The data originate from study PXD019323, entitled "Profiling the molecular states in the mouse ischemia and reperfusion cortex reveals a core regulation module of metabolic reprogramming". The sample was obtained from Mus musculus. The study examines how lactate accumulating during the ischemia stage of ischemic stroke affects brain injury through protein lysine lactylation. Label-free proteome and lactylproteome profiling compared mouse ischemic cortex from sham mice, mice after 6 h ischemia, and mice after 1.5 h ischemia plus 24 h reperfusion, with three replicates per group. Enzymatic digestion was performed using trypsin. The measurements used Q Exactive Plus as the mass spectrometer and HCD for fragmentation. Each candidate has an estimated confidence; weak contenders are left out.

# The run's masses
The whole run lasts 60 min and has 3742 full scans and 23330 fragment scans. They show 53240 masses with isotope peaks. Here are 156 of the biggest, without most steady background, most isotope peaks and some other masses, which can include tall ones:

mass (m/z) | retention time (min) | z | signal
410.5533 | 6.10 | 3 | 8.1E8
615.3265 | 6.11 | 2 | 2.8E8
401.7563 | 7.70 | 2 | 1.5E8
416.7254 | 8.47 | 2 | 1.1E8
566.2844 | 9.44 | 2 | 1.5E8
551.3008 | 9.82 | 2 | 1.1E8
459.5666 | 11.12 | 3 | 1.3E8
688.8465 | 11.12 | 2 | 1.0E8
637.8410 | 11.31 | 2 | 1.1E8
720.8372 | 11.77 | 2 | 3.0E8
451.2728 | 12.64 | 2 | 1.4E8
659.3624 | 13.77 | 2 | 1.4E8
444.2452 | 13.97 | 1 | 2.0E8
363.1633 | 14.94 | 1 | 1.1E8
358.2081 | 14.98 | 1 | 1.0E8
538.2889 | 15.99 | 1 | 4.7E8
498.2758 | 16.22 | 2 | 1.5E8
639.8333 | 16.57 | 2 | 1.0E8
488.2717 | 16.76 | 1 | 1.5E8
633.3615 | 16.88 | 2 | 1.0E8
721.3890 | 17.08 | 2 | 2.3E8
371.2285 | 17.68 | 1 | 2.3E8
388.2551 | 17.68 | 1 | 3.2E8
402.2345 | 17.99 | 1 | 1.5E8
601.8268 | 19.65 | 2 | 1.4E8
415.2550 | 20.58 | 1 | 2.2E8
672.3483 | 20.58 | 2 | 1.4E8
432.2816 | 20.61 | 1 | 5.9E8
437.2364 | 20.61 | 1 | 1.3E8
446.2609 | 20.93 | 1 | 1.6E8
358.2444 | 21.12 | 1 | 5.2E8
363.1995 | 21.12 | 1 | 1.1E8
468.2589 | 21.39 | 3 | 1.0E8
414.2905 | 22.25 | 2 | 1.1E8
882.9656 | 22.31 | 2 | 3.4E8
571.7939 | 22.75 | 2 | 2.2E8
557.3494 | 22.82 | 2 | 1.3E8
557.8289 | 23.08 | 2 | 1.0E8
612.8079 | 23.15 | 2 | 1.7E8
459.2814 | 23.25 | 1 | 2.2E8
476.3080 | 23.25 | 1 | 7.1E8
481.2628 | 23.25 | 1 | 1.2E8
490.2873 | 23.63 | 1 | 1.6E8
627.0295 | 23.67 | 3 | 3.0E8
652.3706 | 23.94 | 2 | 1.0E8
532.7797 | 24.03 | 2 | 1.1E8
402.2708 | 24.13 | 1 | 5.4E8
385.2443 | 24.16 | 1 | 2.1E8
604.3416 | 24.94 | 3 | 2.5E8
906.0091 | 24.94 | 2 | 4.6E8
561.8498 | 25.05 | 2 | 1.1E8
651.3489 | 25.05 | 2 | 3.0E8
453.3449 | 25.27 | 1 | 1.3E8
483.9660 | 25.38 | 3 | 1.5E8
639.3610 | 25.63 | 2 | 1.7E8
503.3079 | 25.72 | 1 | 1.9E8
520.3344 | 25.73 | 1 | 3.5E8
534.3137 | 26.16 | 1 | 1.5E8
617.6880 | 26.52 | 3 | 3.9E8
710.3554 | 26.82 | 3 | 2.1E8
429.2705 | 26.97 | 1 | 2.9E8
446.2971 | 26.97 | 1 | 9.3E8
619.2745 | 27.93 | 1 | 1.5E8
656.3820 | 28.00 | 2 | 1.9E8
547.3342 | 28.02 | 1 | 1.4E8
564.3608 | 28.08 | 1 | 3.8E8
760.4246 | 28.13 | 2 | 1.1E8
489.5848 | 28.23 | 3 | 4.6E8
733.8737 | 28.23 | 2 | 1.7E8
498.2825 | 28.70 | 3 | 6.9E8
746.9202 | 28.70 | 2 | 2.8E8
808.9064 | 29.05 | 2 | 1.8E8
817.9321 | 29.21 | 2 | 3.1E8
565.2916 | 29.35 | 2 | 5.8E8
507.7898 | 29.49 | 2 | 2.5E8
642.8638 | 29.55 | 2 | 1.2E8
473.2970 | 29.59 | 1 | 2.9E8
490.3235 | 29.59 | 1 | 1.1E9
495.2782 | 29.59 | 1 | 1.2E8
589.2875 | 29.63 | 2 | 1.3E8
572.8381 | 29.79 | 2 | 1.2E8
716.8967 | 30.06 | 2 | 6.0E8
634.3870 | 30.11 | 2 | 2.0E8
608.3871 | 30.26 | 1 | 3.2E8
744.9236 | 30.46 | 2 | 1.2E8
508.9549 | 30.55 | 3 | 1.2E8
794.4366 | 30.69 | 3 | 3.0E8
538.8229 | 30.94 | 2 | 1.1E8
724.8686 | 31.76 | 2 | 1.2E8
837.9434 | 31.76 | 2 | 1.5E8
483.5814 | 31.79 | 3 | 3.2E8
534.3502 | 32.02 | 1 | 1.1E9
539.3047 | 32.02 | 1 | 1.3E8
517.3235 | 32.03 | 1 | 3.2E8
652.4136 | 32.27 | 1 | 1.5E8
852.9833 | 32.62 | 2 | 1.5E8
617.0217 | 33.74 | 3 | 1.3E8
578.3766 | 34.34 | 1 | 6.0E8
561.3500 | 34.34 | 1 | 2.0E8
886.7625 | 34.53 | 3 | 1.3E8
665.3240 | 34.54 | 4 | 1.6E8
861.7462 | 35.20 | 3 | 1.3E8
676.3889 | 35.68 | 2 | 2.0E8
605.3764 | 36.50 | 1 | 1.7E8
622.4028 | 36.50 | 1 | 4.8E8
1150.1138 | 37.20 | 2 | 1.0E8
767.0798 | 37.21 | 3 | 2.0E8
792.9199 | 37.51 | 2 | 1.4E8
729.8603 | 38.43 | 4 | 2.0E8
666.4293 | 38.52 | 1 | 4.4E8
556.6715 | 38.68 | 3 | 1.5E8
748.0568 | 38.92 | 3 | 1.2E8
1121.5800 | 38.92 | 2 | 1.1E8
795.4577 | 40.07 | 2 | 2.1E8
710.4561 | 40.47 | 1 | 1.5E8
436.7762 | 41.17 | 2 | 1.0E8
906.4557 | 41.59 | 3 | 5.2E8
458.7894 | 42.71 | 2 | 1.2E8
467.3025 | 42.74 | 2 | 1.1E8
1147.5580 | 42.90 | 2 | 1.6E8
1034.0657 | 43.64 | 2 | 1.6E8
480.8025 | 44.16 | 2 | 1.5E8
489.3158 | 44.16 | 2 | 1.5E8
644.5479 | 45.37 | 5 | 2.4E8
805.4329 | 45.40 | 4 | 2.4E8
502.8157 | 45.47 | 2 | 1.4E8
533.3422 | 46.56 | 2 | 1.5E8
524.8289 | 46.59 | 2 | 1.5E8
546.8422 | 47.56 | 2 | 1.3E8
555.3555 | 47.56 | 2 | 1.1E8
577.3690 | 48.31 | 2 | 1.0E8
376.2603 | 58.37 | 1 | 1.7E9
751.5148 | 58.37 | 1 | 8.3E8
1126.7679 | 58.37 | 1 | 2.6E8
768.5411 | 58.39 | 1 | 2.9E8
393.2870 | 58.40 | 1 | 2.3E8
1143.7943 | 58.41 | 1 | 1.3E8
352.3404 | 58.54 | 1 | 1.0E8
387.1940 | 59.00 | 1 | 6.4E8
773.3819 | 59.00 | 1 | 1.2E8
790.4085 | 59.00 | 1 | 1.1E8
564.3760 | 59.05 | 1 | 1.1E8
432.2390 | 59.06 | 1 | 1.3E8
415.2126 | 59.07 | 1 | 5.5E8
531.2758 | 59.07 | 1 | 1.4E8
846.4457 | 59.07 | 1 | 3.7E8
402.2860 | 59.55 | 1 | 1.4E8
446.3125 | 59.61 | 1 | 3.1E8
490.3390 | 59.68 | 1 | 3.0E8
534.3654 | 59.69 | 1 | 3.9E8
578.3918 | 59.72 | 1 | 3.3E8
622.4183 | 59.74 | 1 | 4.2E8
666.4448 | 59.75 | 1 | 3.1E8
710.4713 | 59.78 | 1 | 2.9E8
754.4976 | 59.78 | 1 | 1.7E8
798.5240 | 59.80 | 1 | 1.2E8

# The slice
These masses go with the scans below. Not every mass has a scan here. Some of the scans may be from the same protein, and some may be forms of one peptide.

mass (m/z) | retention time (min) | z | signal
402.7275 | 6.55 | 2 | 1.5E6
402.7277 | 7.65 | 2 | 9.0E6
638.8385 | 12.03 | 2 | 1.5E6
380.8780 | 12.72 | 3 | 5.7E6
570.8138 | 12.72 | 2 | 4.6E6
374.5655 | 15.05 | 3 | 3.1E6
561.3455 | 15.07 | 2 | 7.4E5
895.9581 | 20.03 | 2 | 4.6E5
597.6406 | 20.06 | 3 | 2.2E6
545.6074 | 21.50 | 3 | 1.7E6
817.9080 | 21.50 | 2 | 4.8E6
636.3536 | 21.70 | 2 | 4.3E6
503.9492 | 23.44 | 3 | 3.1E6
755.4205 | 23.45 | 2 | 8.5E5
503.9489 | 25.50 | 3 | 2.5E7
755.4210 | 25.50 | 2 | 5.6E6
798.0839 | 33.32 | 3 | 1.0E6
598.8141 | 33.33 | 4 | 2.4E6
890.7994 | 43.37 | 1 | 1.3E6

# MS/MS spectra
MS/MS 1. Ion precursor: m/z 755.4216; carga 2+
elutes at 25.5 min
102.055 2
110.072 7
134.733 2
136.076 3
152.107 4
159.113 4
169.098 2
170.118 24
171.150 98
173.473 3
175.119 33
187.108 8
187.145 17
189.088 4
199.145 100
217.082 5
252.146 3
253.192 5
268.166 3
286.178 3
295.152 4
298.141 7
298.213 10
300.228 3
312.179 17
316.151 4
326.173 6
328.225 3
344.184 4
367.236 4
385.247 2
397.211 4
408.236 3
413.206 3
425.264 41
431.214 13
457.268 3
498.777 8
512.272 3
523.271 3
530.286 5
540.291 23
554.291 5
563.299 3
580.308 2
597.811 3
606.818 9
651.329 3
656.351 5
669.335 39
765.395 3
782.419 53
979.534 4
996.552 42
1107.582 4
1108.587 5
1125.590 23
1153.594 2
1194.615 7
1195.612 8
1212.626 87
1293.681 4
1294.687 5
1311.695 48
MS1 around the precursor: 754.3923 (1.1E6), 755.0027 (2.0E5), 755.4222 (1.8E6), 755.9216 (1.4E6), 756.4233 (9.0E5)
Peptide: VVVSEK(+86.04)LEDLHR
Certainty: 90%
Source protein: Spectrin beta chain (Sptbn2, Q68FG2)
Annotation: 102.055 [Imm-E], 110.072 [Imm-H], 159.113 [internal-VS-CO], 169.098 [internal-VS-H2O], 171.150 [a2], 175.119 [y1], 187.108 [internal-VS], 189.088 [internal-SE-CO], 199.145 [b2], 217.082 [internal-SE], 268.166 [internal-VVS-H2O], 286.178 [internal-VVS], 295.152 [y2-NH3], 298.141 [internal-VSE-H2O], 298.213 [b3], 300.228 [internal-K(+86.04)L-CO], 312.179 [y2], 316.151 [internal-VSE], 326.173 [internal-EK(+86.04)-H2O], 328.225 [internal-K(+86.04)L], 344.184 [internal-EK(+86.04)], 367.236 [b4-H2O], 385.247 [b4], 408.236 [y3-NH3], 413.206 [internal-SEK(+86.04)-H2O], 425.264 [y3], 431.214 [internal-SEK(+86.04)], 457.268 [internal-EK(+86.04)L], 498.777 [y7^2+], 530.286 [internal-VSEK(+86.04)], 540.291 [y4], 554.291 [y8-H2O^2+], 563.299 [y8^2+], 597.811 [y9-H2O^2+], 606.818 [y9^2+], 651.329 [y5-H2O], 656.351 [y10^2+], 669.335 [y5], 765.395 [y6-NH3], 782.419 [y6], 996.552 [y7], 1107.582 [y8-H2O], 1108.587 [y8-H2O iso1], 1125.590 [y8], 1194.615 [y9-H2O], 1195.612 [y9-H2O iso1], 1212.626 [y9], 1293.681 [y10-H2O], 1294.687 [y10-H2O iso1], 1311.695 [y10]

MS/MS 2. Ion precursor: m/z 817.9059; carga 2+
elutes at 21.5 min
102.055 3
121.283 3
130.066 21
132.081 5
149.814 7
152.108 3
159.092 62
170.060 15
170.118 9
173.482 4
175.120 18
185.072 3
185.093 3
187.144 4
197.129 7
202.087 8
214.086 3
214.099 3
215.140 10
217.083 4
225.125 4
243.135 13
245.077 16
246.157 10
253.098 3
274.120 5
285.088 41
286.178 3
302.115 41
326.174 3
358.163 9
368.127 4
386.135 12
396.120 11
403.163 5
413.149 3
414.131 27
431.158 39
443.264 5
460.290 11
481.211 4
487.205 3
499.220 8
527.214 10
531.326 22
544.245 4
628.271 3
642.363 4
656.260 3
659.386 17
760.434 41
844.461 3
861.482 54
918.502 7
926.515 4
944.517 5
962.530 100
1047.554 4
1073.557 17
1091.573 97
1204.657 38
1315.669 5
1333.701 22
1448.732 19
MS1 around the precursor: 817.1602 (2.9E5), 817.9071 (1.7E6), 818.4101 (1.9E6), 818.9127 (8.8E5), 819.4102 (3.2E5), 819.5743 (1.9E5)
Peptide: WDELETTTQAK(+86.04)AR
Certainty: 90%
Source protein: Spectrin beta chain (Sptbn2, Q68FG2)
Annotation: 102.055 [Imm-E], 159.092 [Imm-W], 175.120 [y1], 215.140 [internal-EL-CO], 217.083 [internal-DE-CO], 225.125 [internal-EL-H2O], 243.135 [internal-EL], 245.077 [internal-DE], 246.157 [y2], 274.120 [a2], 286.178 [internal-AK(+86.04)], 302.115 [b2], 358.163 [internal-DEL], 403.163 [a3], 413.149 [b3-H2O], 431.158 [b3], 443.264 [y3-NH3], 460.290 [y3], 487.205 [internal-DELE], 531.326 [y4], 544.245 [b4], 642.363 [y5-NH3], 659.386 [y5], 760.434 [y6], 844.461 [y7-NH3], 861.482 [y7], 944.517 [y8-H2O], 962.530 [y8], 1073.557 [y9-H2O], 1091.573 [y9], 1204.657 [y10], 1333.701 [y11], 1448.732 [y12]

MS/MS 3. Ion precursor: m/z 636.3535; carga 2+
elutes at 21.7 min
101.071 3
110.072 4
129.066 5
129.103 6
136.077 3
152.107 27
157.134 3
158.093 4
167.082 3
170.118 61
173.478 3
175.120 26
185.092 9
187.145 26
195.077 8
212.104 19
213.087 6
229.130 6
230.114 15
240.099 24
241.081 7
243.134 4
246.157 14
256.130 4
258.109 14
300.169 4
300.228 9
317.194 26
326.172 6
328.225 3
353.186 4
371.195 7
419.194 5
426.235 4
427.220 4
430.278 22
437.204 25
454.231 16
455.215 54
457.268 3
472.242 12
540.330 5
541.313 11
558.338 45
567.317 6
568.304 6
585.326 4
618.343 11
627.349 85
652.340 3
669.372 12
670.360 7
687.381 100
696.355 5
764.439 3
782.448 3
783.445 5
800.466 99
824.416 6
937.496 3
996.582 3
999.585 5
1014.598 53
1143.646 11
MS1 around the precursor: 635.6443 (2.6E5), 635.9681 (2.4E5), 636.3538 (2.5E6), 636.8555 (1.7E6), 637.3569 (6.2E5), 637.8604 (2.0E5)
Peptide: QEK(+86.04)LEQLAAR
Certainty: 90%
Source protein: Spectrin beta chain (Sptbn2, Q68FG2)
Annotation: 101.071 [a1], 158.093 [y1-NH3], 175.120 [y1], 229.130 [y2-NH3], 230.114 [a2], 240.099 [b2-H2O], 241.081 [b2-NH3], 243.134 [internal-LE], 246.157 [y2], 258.109 [b2], 300.169 [y3-NH3], 300.228 [internal-K(+86.04)L-CO], 317.194 [y3], 328.225 [internal-K(+86.04)L], 353.186 [internal-LEQ-H2O], 371.195 [internal-LEQ], 430.278 [y4], 454.231 [b3-H2O], 455.215 [b3-NH3], 457.268 [internal-EK(+86.04)L], 472.242 [b3], 541.313 [y5-NH3], 558.338 [y5], 567.317 [b4-H2O], 568.304 [b4-NH3], 585.326 [b4], 627.349 [parent-H2O^2+], 669.372 [y6-H2O], 670.360 [y6-NH3], 687.381 [y6], 696.355 [b5-H2O], 782.448 [y7-H2O], 783.445 [y7-NH3], 800.466 [y7], 824.416 [b6-H2O], 937.496 [b7-H2O], 996.582 [y8-H2O], 1014.598 [y8], 1143.646 [y9]

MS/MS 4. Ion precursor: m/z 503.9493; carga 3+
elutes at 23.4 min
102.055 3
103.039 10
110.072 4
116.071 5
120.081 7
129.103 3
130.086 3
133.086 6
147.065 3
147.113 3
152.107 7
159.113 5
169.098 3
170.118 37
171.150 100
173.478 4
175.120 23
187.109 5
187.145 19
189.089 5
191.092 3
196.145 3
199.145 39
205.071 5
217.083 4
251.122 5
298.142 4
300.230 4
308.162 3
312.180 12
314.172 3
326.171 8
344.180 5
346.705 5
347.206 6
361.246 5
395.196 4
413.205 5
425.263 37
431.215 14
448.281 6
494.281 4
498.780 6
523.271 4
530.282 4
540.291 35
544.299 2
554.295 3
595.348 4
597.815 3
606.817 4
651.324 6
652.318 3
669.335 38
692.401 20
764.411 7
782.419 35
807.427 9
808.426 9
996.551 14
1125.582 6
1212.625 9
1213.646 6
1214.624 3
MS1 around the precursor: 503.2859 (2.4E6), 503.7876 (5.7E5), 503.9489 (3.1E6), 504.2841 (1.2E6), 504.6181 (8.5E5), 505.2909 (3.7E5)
The same neutral mass as scan 1, in a different charge state, but 2 min earlier. Recurring here: that scan's y3, y4, y5, y6, y7, y7^2+, y9 and y9^2+.
Peptide: VVVSEK(+86.04)LEDLHR
Certainty: 90%
Source protein: Spectrin beta chain (Sptbn2, Q68FG2)
Annotation: 102.055 [Imm-E], 110.072 [Imm-H], 159.113 [internal-VS-CO], 169.098 [internal-VS-H2O], 171.150 [a2], 175.120 [y1], 187.109 [internal-VS], 189.089 [internal-SE-CO], 199.145 [b2], 217.083 [internal-SE], 312.180 [y2], 413.205 [internal-SEK(+86.04)-H2O], 425.263 [y3], 431.215 [internal-SEK(+86.04)], 498.780 [y7^2+], 530.282 [internal-VSEK(+86.04)], 540.291 [y4], 544.299 [internal-SEK(+86.04)L], 554.295 [y8-H2O^2+], 597.815 [y9-H2O^2+], 606.817 [y9^2+], 651.324 [y5-H2O], 669.335 [y5], 764.411 [y6-H2O], 782.419 [y6], 996.551 [y7], 1212.625 [y9]

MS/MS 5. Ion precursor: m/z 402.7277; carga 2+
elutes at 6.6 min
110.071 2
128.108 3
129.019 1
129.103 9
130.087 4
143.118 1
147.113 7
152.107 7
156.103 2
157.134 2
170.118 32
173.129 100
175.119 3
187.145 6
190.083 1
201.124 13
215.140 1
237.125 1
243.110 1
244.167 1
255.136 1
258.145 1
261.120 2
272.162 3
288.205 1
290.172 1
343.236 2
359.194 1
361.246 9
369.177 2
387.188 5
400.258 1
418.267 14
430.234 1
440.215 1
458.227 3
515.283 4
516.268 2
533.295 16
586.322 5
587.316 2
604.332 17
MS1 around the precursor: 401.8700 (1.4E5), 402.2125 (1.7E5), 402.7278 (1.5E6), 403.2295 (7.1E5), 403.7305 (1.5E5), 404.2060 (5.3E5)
Peptide: SLADGK(+86.04)K
Certainty: 90%
Source protein: Spectrin beta chain (Sptbn2, Q68FG2)
Annotation: 129.103 [y1-H2O], 130.087 [y1-NH3], 147.113 [y1], 173.129 [a2], 201.124 [b2], 244.167 [a3], 258.145 [y4-H2O^2+], 272.162 [b3], 343.236 [y2-H2O], 359.194 [a4], 361.246 [y2], 369.177 [b4-H2O], 387.188 [b4], 400.258 [y3-H2O], 418.267 [y3], 458.227 [internal-ADGK(+86.04)], 515.283 [y4-H2O], 516.268 [y4-NH3], 533.295 [y4], 586.322 [y5-H2O], 604.332 [y5]

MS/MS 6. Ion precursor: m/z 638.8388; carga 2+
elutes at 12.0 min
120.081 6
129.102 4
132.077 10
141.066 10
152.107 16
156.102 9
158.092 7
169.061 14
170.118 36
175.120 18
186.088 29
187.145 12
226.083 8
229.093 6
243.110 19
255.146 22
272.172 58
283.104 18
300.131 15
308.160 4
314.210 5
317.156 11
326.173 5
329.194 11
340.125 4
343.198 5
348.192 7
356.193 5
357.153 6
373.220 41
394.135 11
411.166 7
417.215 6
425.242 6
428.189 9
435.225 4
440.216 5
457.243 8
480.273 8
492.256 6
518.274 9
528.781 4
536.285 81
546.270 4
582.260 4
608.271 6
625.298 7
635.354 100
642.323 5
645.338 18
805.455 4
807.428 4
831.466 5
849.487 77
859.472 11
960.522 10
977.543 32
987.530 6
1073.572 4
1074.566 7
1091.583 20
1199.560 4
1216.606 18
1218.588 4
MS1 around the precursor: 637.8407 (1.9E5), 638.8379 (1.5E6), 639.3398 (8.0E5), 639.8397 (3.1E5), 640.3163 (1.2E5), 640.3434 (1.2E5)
Peptide: ANNQK(+86.04)VYTPR
Certainty: 90%
Source protein: Spectrin beta chain (Sptbn2, Q68FG2)
Annotation: 158.092 [a2], 169.061 [b2-NH3], 175.120 [y1], 186.088 [b2], 229.093 [internal-NN], 243.110 [internal-NQ], 255.146 [y2-NH3], 272.172 [y2], 283.104 [b3-NH3], 300.131 [b3], 314.210 [internal-K(+86.04)V], 343.198 [internal-QK(+86.04)], 356.193 [y3-NH3], 357.153 [internal-NNQ], 373.220 [y3], 411.166 [b4-NH3], 425.242 [y6^2+], 428.189 [b4], 457.243 [internal-NQK(+86.04)], 480.273 [y7-H2O^2+], 518.274 [y4-H2O], 536.285 [y4], 625.298 [b5-NH3], 635.354 [y5], 642.323 [b5], 849.487 [y6], 960.522 [y7-NH3], 977.543 [y7], 1073.572 [y8-H2O], 1074.566 [y8-NH3], 1091.583 [y8]

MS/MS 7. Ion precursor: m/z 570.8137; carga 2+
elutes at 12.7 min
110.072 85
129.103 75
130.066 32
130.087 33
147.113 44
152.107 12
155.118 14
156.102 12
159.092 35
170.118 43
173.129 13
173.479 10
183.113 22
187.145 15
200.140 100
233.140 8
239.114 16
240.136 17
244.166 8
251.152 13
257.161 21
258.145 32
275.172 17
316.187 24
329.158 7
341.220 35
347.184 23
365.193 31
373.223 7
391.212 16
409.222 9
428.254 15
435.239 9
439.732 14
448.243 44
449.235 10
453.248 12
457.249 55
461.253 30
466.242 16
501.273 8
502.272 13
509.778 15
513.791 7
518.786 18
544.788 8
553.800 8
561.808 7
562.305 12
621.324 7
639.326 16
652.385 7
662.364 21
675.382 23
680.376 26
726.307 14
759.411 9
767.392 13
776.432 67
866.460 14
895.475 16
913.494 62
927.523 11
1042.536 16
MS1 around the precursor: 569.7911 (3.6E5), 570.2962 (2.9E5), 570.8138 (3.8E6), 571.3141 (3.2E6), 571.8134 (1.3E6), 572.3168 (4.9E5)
Peptide: NLHTK(+86.04)WQK
Certainty: 90%
Source protein: Spectrin beta chain (Sptbn2, Q68FG2)
Annotation: 110.072 [Imm-H], 129.103 [y1-H2O], 130.087 [y1-NH3], 147.113 [y1], 159.092 [Imm-W], 200.140 [a2], 239.114 [internal-HT], 251.152 [internal-LH], 257.161 [y2-H2O], 258.145 [y2-NH3], 275.172 [y2], 316.187 [internal-TK(+86.04)], 347.184 [b3-H2O], 365.193 [b3], 435.239 [internal-HTK(+86.04)-H2O], 448.243 [y6-H2O^2+], 453.248 [internal-HTK(+86.04)], 457.249 [y6^2+], 461.253 [y3], 466.242 [b4], 513.791 [y7^2+], 561.808 [parent-H2O^2+], 562.305 [parent-NH3^2+], 639.326 [internal-HTK(+86.04)W], 662.364 [b5-H2O], 675.382 [y4], 680.376 [b5], 759.411 [y5-NH3], 776.432 [y5], 866.460 [b6], 895.475 [y6-H2O], 913.494 [y6]

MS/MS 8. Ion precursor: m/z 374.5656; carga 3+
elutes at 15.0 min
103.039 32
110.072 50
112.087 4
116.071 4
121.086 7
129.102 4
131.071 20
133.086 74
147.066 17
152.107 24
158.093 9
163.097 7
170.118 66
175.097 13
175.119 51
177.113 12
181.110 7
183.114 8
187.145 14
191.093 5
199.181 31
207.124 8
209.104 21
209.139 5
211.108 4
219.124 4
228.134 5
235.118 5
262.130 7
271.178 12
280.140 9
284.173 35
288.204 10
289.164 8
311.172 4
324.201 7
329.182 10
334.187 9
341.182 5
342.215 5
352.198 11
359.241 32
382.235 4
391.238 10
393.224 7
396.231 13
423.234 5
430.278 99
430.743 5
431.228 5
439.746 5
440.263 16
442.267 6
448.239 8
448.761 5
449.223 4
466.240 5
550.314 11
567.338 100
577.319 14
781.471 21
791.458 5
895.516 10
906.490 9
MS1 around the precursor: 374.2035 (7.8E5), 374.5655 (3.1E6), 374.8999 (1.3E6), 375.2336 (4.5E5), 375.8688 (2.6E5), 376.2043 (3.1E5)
Peptide: LLNK(+86.04)HAALR
Certainty: 90%
Source protein: Spectrin beta chain (Sptbn2, Q68FG2)
Annotation: 110.072 [Imm-H], 112.087 [Imm-R-NH3], 158.093 [y1-NH3], 175.119 [y1], 181.110 [internal-HA-CO], 199.181 [a2], 209.104 [internal-HA], 228.134 [internal-LN], 271.178 [y2-NH3], 280.140 [internal-HAA], 284.173 [y5^2+], 288.204 [y2], 324.201 [internal-K(+86.04)H-CO], 329.182 [internal-NK(+86.04)], 342.215 [y3-NH3], 352.198 [internal-K(+86.04)H], 359.241 [y3], 391.238 [y6^2+], 393.224 [internal-HAAL], 423.234 [internal-K(+86.04)HA], 430.278 [y4], 439.746 [y7-NH3^2+], 442.267 [internal-LNK(+86.04)], 466.240 [internal-NK(+86.04)H], 550.314 [y5-NH3], 567.338 [y5], 781.471 [y6], 895.516 [y7]

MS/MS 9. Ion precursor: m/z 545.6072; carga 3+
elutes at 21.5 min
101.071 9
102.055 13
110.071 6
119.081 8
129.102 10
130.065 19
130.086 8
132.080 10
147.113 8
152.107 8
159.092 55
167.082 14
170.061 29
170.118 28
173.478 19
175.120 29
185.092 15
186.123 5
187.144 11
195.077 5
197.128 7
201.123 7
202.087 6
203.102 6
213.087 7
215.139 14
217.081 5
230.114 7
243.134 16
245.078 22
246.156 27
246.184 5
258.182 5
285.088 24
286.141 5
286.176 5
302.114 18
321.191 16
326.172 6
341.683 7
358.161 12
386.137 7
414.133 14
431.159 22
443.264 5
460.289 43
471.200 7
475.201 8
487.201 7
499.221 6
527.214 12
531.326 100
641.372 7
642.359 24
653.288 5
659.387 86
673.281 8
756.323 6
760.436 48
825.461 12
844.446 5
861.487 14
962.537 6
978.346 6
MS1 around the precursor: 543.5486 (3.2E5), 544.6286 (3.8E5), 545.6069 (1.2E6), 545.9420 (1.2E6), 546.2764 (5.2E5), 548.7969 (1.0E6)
Same neutral mass as scan 2, in a different charge state and at about the same time. Shared peaks include that scan's y1, y2, y3, y4, y5, y6, y7 and y8.
Peptide: WDELETTTQAK(+86.04)AR
Certainty: 90%
Source protein: Spectrin beta chain (Sptbn2, Q68FG2)
Annotation: 101.071 [Imm-Q], 102.055 [Imm-E], 159.092 [Imm-W], 175.120 [y1], 185.092 [internal-TT-H2O], 203.102 [internal-TT], 215.139 [internal-EL-CO], 217.081 [internal-DE-CO], 230.114 [internal-TQ], 243.134 [internal-EL], 245.078 [internal-DE], 246.156 [y2], 258.182 [internal-AK(+86.04)-CO], 286.176 [internal-AK(+86.04)], 302.114 [b2], 358.161 [internal-DEL], 431.159 [b3], 443.264 [y3-NH3], 460.289 [y3], 531.326 [y4], 642.359 [y5-NH3], 659.387 [y5], 673.281 [b5], 756.323 [b6-H2O], 760.436 [y6], 844.446 [y7-NH3], 861.487 [y7], 962.537 [y8]

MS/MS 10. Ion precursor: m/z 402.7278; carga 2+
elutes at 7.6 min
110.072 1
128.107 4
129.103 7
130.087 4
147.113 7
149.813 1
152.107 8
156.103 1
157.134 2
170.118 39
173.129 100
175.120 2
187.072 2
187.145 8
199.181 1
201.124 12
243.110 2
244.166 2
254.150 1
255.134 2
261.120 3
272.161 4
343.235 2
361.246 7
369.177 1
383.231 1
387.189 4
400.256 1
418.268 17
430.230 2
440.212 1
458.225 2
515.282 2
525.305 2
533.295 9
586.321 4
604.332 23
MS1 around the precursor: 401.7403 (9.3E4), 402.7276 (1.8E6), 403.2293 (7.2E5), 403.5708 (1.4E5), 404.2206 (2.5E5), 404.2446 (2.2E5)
The same precursor as scan 5. The peaks in common include scan 5's b2, b3, b4, y1, y2, y3, y4 and y5.
Peptide: SLADGK(+86.04)K
Certainty: 90%
Source protein: Spectrin beta chain (Sptbn2, Q68FG2)
Annotation: 129.103 [y1-H2O], 130.087 [y1-NH3], 147.113 [y1], 173.129 [a2], 187.072 [internal-AD], 201.124 [b2], 244.166 [a3], 254.150 [b3-H2O], 272.161 [b3], 343.235 [y2-H2O], 361.246 [y2], 369.177 [b4-H2O], 387.189 [b4], 400.256 [y3-H2O], 418.268 [y3], 458.225 [internal-ADGK(+86.04)], 515.282 [y4-H2O], 533.295 [y4], 586.321 [y5-H2O], 604.332 [y5]

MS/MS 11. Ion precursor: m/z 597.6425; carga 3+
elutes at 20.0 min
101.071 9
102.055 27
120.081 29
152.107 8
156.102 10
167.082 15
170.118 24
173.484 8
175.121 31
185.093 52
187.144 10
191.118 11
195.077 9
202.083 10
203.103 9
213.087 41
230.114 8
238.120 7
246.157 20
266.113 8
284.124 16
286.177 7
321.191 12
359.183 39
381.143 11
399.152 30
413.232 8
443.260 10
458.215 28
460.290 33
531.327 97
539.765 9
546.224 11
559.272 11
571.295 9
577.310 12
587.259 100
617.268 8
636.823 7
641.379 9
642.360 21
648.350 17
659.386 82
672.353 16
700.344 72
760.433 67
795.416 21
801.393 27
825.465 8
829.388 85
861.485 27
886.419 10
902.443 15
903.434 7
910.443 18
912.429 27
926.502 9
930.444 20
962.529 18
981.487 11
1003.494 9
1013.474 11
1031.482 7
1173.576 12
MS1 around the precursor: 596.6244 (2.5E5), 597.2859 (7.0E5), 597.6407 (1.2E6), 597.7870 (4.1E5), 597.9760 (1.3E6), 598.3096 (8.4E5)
Relative to scan 9, this peptide measures about 156.11 Da heavier. Shared peaks include scan 9's y1, y2, y3, y4, y5, y6, y7 and y8. Moved by the same mass: scan 9's b2 to 458.215 (b3 here), b3 to 587.259 (b4 here), b5 to 829.388 (b6 here).
Peptide: RWDELETTTQAK(+86.04)AR
Certainty: 90%
Source protein: Spectrin beta chain (Sptbn2, Q68FG2)
Annotation: 101.071 [Imm-Q], 102.055 [Imm-E], 175.121 [y1], 185.093 [internal-TT-H2O], 203.103 [internal-TT], 230.114 [internal-TQ], 246.157 [y2], 286.177 [internal-AK(+86.04)], 443.260 [y3-NH3], 458.215 [b3], 460.290 [y3], 531.327 [y4], 587.259 [b4], 642.360 [y5-NH3], 659.386 [y5], 672.353 [a5], 700.344 [b5], 760.433 [y6], 801.393 [a6], 829.388 [b6], 861.485 [y7], 902.443 [a7], 912.429 [b7-H2O], 930.444 [b7], 962.529 [y8], 1003.494 [a8], 1013.474 [b8-H2O], 1031.482 [b8]

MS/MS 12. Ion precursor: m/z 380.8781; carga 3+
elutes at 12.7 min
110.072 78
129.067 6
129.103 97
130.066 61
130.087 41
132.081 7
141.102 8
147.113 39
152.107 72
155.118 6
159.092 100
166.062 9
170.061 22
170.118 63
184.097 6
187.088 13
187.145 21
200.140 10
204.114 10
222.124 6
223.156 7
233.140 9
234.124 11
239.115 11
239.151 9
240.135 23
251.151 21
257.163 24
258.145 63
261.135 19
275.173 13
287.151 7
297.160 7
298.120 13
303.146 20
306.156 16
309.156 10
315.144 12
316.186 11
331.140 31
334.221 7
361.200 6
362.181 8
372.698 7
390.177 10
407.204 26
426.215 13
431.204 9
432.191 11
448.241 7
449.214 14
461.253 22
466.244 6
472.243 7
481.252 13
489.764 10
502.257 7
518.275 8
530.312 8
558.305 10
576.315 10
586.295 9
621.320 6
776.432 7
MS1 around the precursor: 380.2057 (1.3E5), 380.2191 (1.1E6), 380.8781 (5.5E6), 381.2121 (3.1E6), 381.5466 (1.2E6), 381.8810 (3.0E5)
The same neutral mass as scan 7, at another charge and at about the same time. The peaks in common include scan 7's b4, y1, y2, y3 and y5.
Peptide: NLHTK(+86.04)WQK
Certainty: 90%
Source protein: Spectrin beta chain (Sptbn2, Q68FG2)
Annotation: 110.072 [Imm-H], 129.103 [y1-H2O], 130.087 [y1-NH3], 147.113 [y1], 159.092 [Imm-W], 200.140 [a2], 257.163 [y2-H2O], 258.145 [y2-NH3], 275.173 [y2], 448.241 [y6-H2O^2+], 449.214 [b4-NH3], 461.253 [y3], 466.244 [b4], 776.432 [y5]

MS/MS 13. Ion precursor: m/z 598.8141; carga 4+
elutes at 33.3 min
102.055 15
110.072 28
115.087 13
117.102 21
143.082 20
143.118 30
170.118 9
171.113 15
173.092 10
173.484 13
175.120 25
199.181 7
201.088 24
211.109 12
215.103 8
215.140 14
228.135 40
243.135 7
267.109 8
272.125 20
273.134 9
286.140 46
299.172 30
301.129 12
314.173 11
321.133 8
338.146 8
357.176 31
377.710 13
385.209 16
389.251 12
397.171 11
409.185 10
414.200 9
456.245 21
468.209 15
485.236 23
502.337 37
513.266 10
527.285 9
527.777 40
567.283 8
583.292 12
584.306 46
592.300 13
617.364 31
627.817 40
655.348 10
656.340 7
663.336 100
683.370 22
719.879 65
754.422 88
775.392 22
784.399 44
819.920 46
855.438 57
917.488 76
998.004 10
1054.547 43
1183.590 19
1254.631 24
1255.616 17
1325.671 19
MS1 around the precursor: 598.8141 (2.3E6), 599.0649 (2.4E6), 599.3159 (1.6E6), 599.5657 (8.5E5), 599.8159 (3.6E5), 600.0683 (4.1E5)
Peptide: VQAVDAVAAELAAEHYHDIK(+86.04)R
Certainty: 90%
Source protein: Spectrin beta chain (Sptbn2, Q68FG2)
Annotation: 102.055 [Imm-E], 110.072 [Imm-H], 115.087 [internal-AA-CO], 143.082 [internal-AA], 143.118 [internal-AV-CO], 171.113 [internal-AV], 173.092 [internal-AE-CO], 175.120 [y1], 201.088 [internal-AE], 211.109 [b2-NH3], 215.103 [internal-VD], 215.140 [internal-EL-CO], 228.135 [b2], 243.135 [internal-EL], 267.109 [internal-EH], 272.125 [internal-AAE], 273.134 [internal-HY-CO], 286.140 [internal-AVD], 299.172 [b3], 301.129 [internal-HY], 314.173 [internal-AEL], 338.146 [internal-AEH], 357.176 [internal-AVDA], 385.209 [internal-VDAV], 389.251 [y2], 409.185 [internal-AAEH], 414.200 [internal-QAVD], 502.337 [y3], 513.266 [b5], 527.777 [y7^2+], 567.283 [b6-NH3], 583.292 [y8-H2O^2+], 584.306 [b6], 592.300 [y8^2+], 617.364 [y4], 627.817 [y9^2+], 663.336 [y10^2+], 683.370 [b7], 719.879 [y11^2+], 775.392 [y12-H2O^2+], 784.399 [y12^2+], 819.920 [b16^2+], 855.438 [y14^2+], 917.488 [y6], 998.004 [y17^2+], 1054.547 [y7], 1183.590 [y8], 1254.631 [y9], 1325.671 [y10]

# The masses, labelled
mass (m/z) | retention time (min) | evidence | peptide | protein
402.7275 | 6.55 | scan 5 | SLADGK(+86.04)K | Sptbn2
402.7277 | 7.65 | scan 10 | SLADGK(+86.04)K | Sptbn2
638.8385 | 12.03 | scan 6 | ANNQK(+86.04)VYTPR | Sptbn2
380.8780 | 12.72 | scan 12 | NLHTK(+86.04)WQK | Sptbn2
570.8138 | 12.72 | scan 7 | NLHTK(+86.04)WQK | Sptbn2
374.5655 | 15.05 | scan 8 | LLNK(+86.04)HAALR | Sptbn2
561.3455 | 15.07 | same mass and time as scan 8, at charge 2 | LLNK(+86.04)HAALR | Sptbn2
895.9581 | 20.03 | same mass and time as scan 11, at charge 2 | RWDELETTTQAK(+86.04)AR | Sptbn2
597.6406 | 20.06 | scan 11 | RWDELETTTQAK(+86.04)AR | Sptbn2
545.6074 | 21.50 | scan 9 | WDELETTTQAK(+86.04)AR | Sptbn2
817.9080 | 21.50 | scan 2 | WDELETTTQAK(+86.04)AR | Sptbn2
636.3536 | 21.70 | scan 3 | QEK(+86.04)LEQLAAR | Sptbn2
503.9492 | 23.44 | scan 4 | VVVSEK(+86.04)LEDLHR | Sptbn2
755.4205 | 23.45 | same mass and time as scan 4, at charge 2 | VVVSEK(+86.04)LEDLHR | Sptbn2
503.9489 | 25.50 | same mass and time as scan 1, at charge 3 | VVVSEK(+86.04)LEDLHR | Sptbn2
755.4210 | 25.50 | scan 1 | VVVSEK(+86.04)LEDLHR | Sptbn2
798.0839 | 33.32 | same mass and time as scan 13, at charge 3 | VQAVDAVAAELAAEHYHDIK(+86.04)R | Sptbn2
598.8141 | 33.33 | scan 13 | VQAVDAVAAELAAEHYHDIK(+86.04)R | Sptbn2
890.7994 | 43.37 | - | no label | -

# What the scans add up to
- Scans 1, 2, 3, 4, 5, 6, 7, 8, 9, 10, 11, 12 and 13: 9 peptides of Spectrin beta chain (Sptbn2, Q68FG2). These scans cover residues 378-387, 420-429, 481-501, 679-687, 945-951, 1311-1318 and 1352-1377 of its 2388 residues.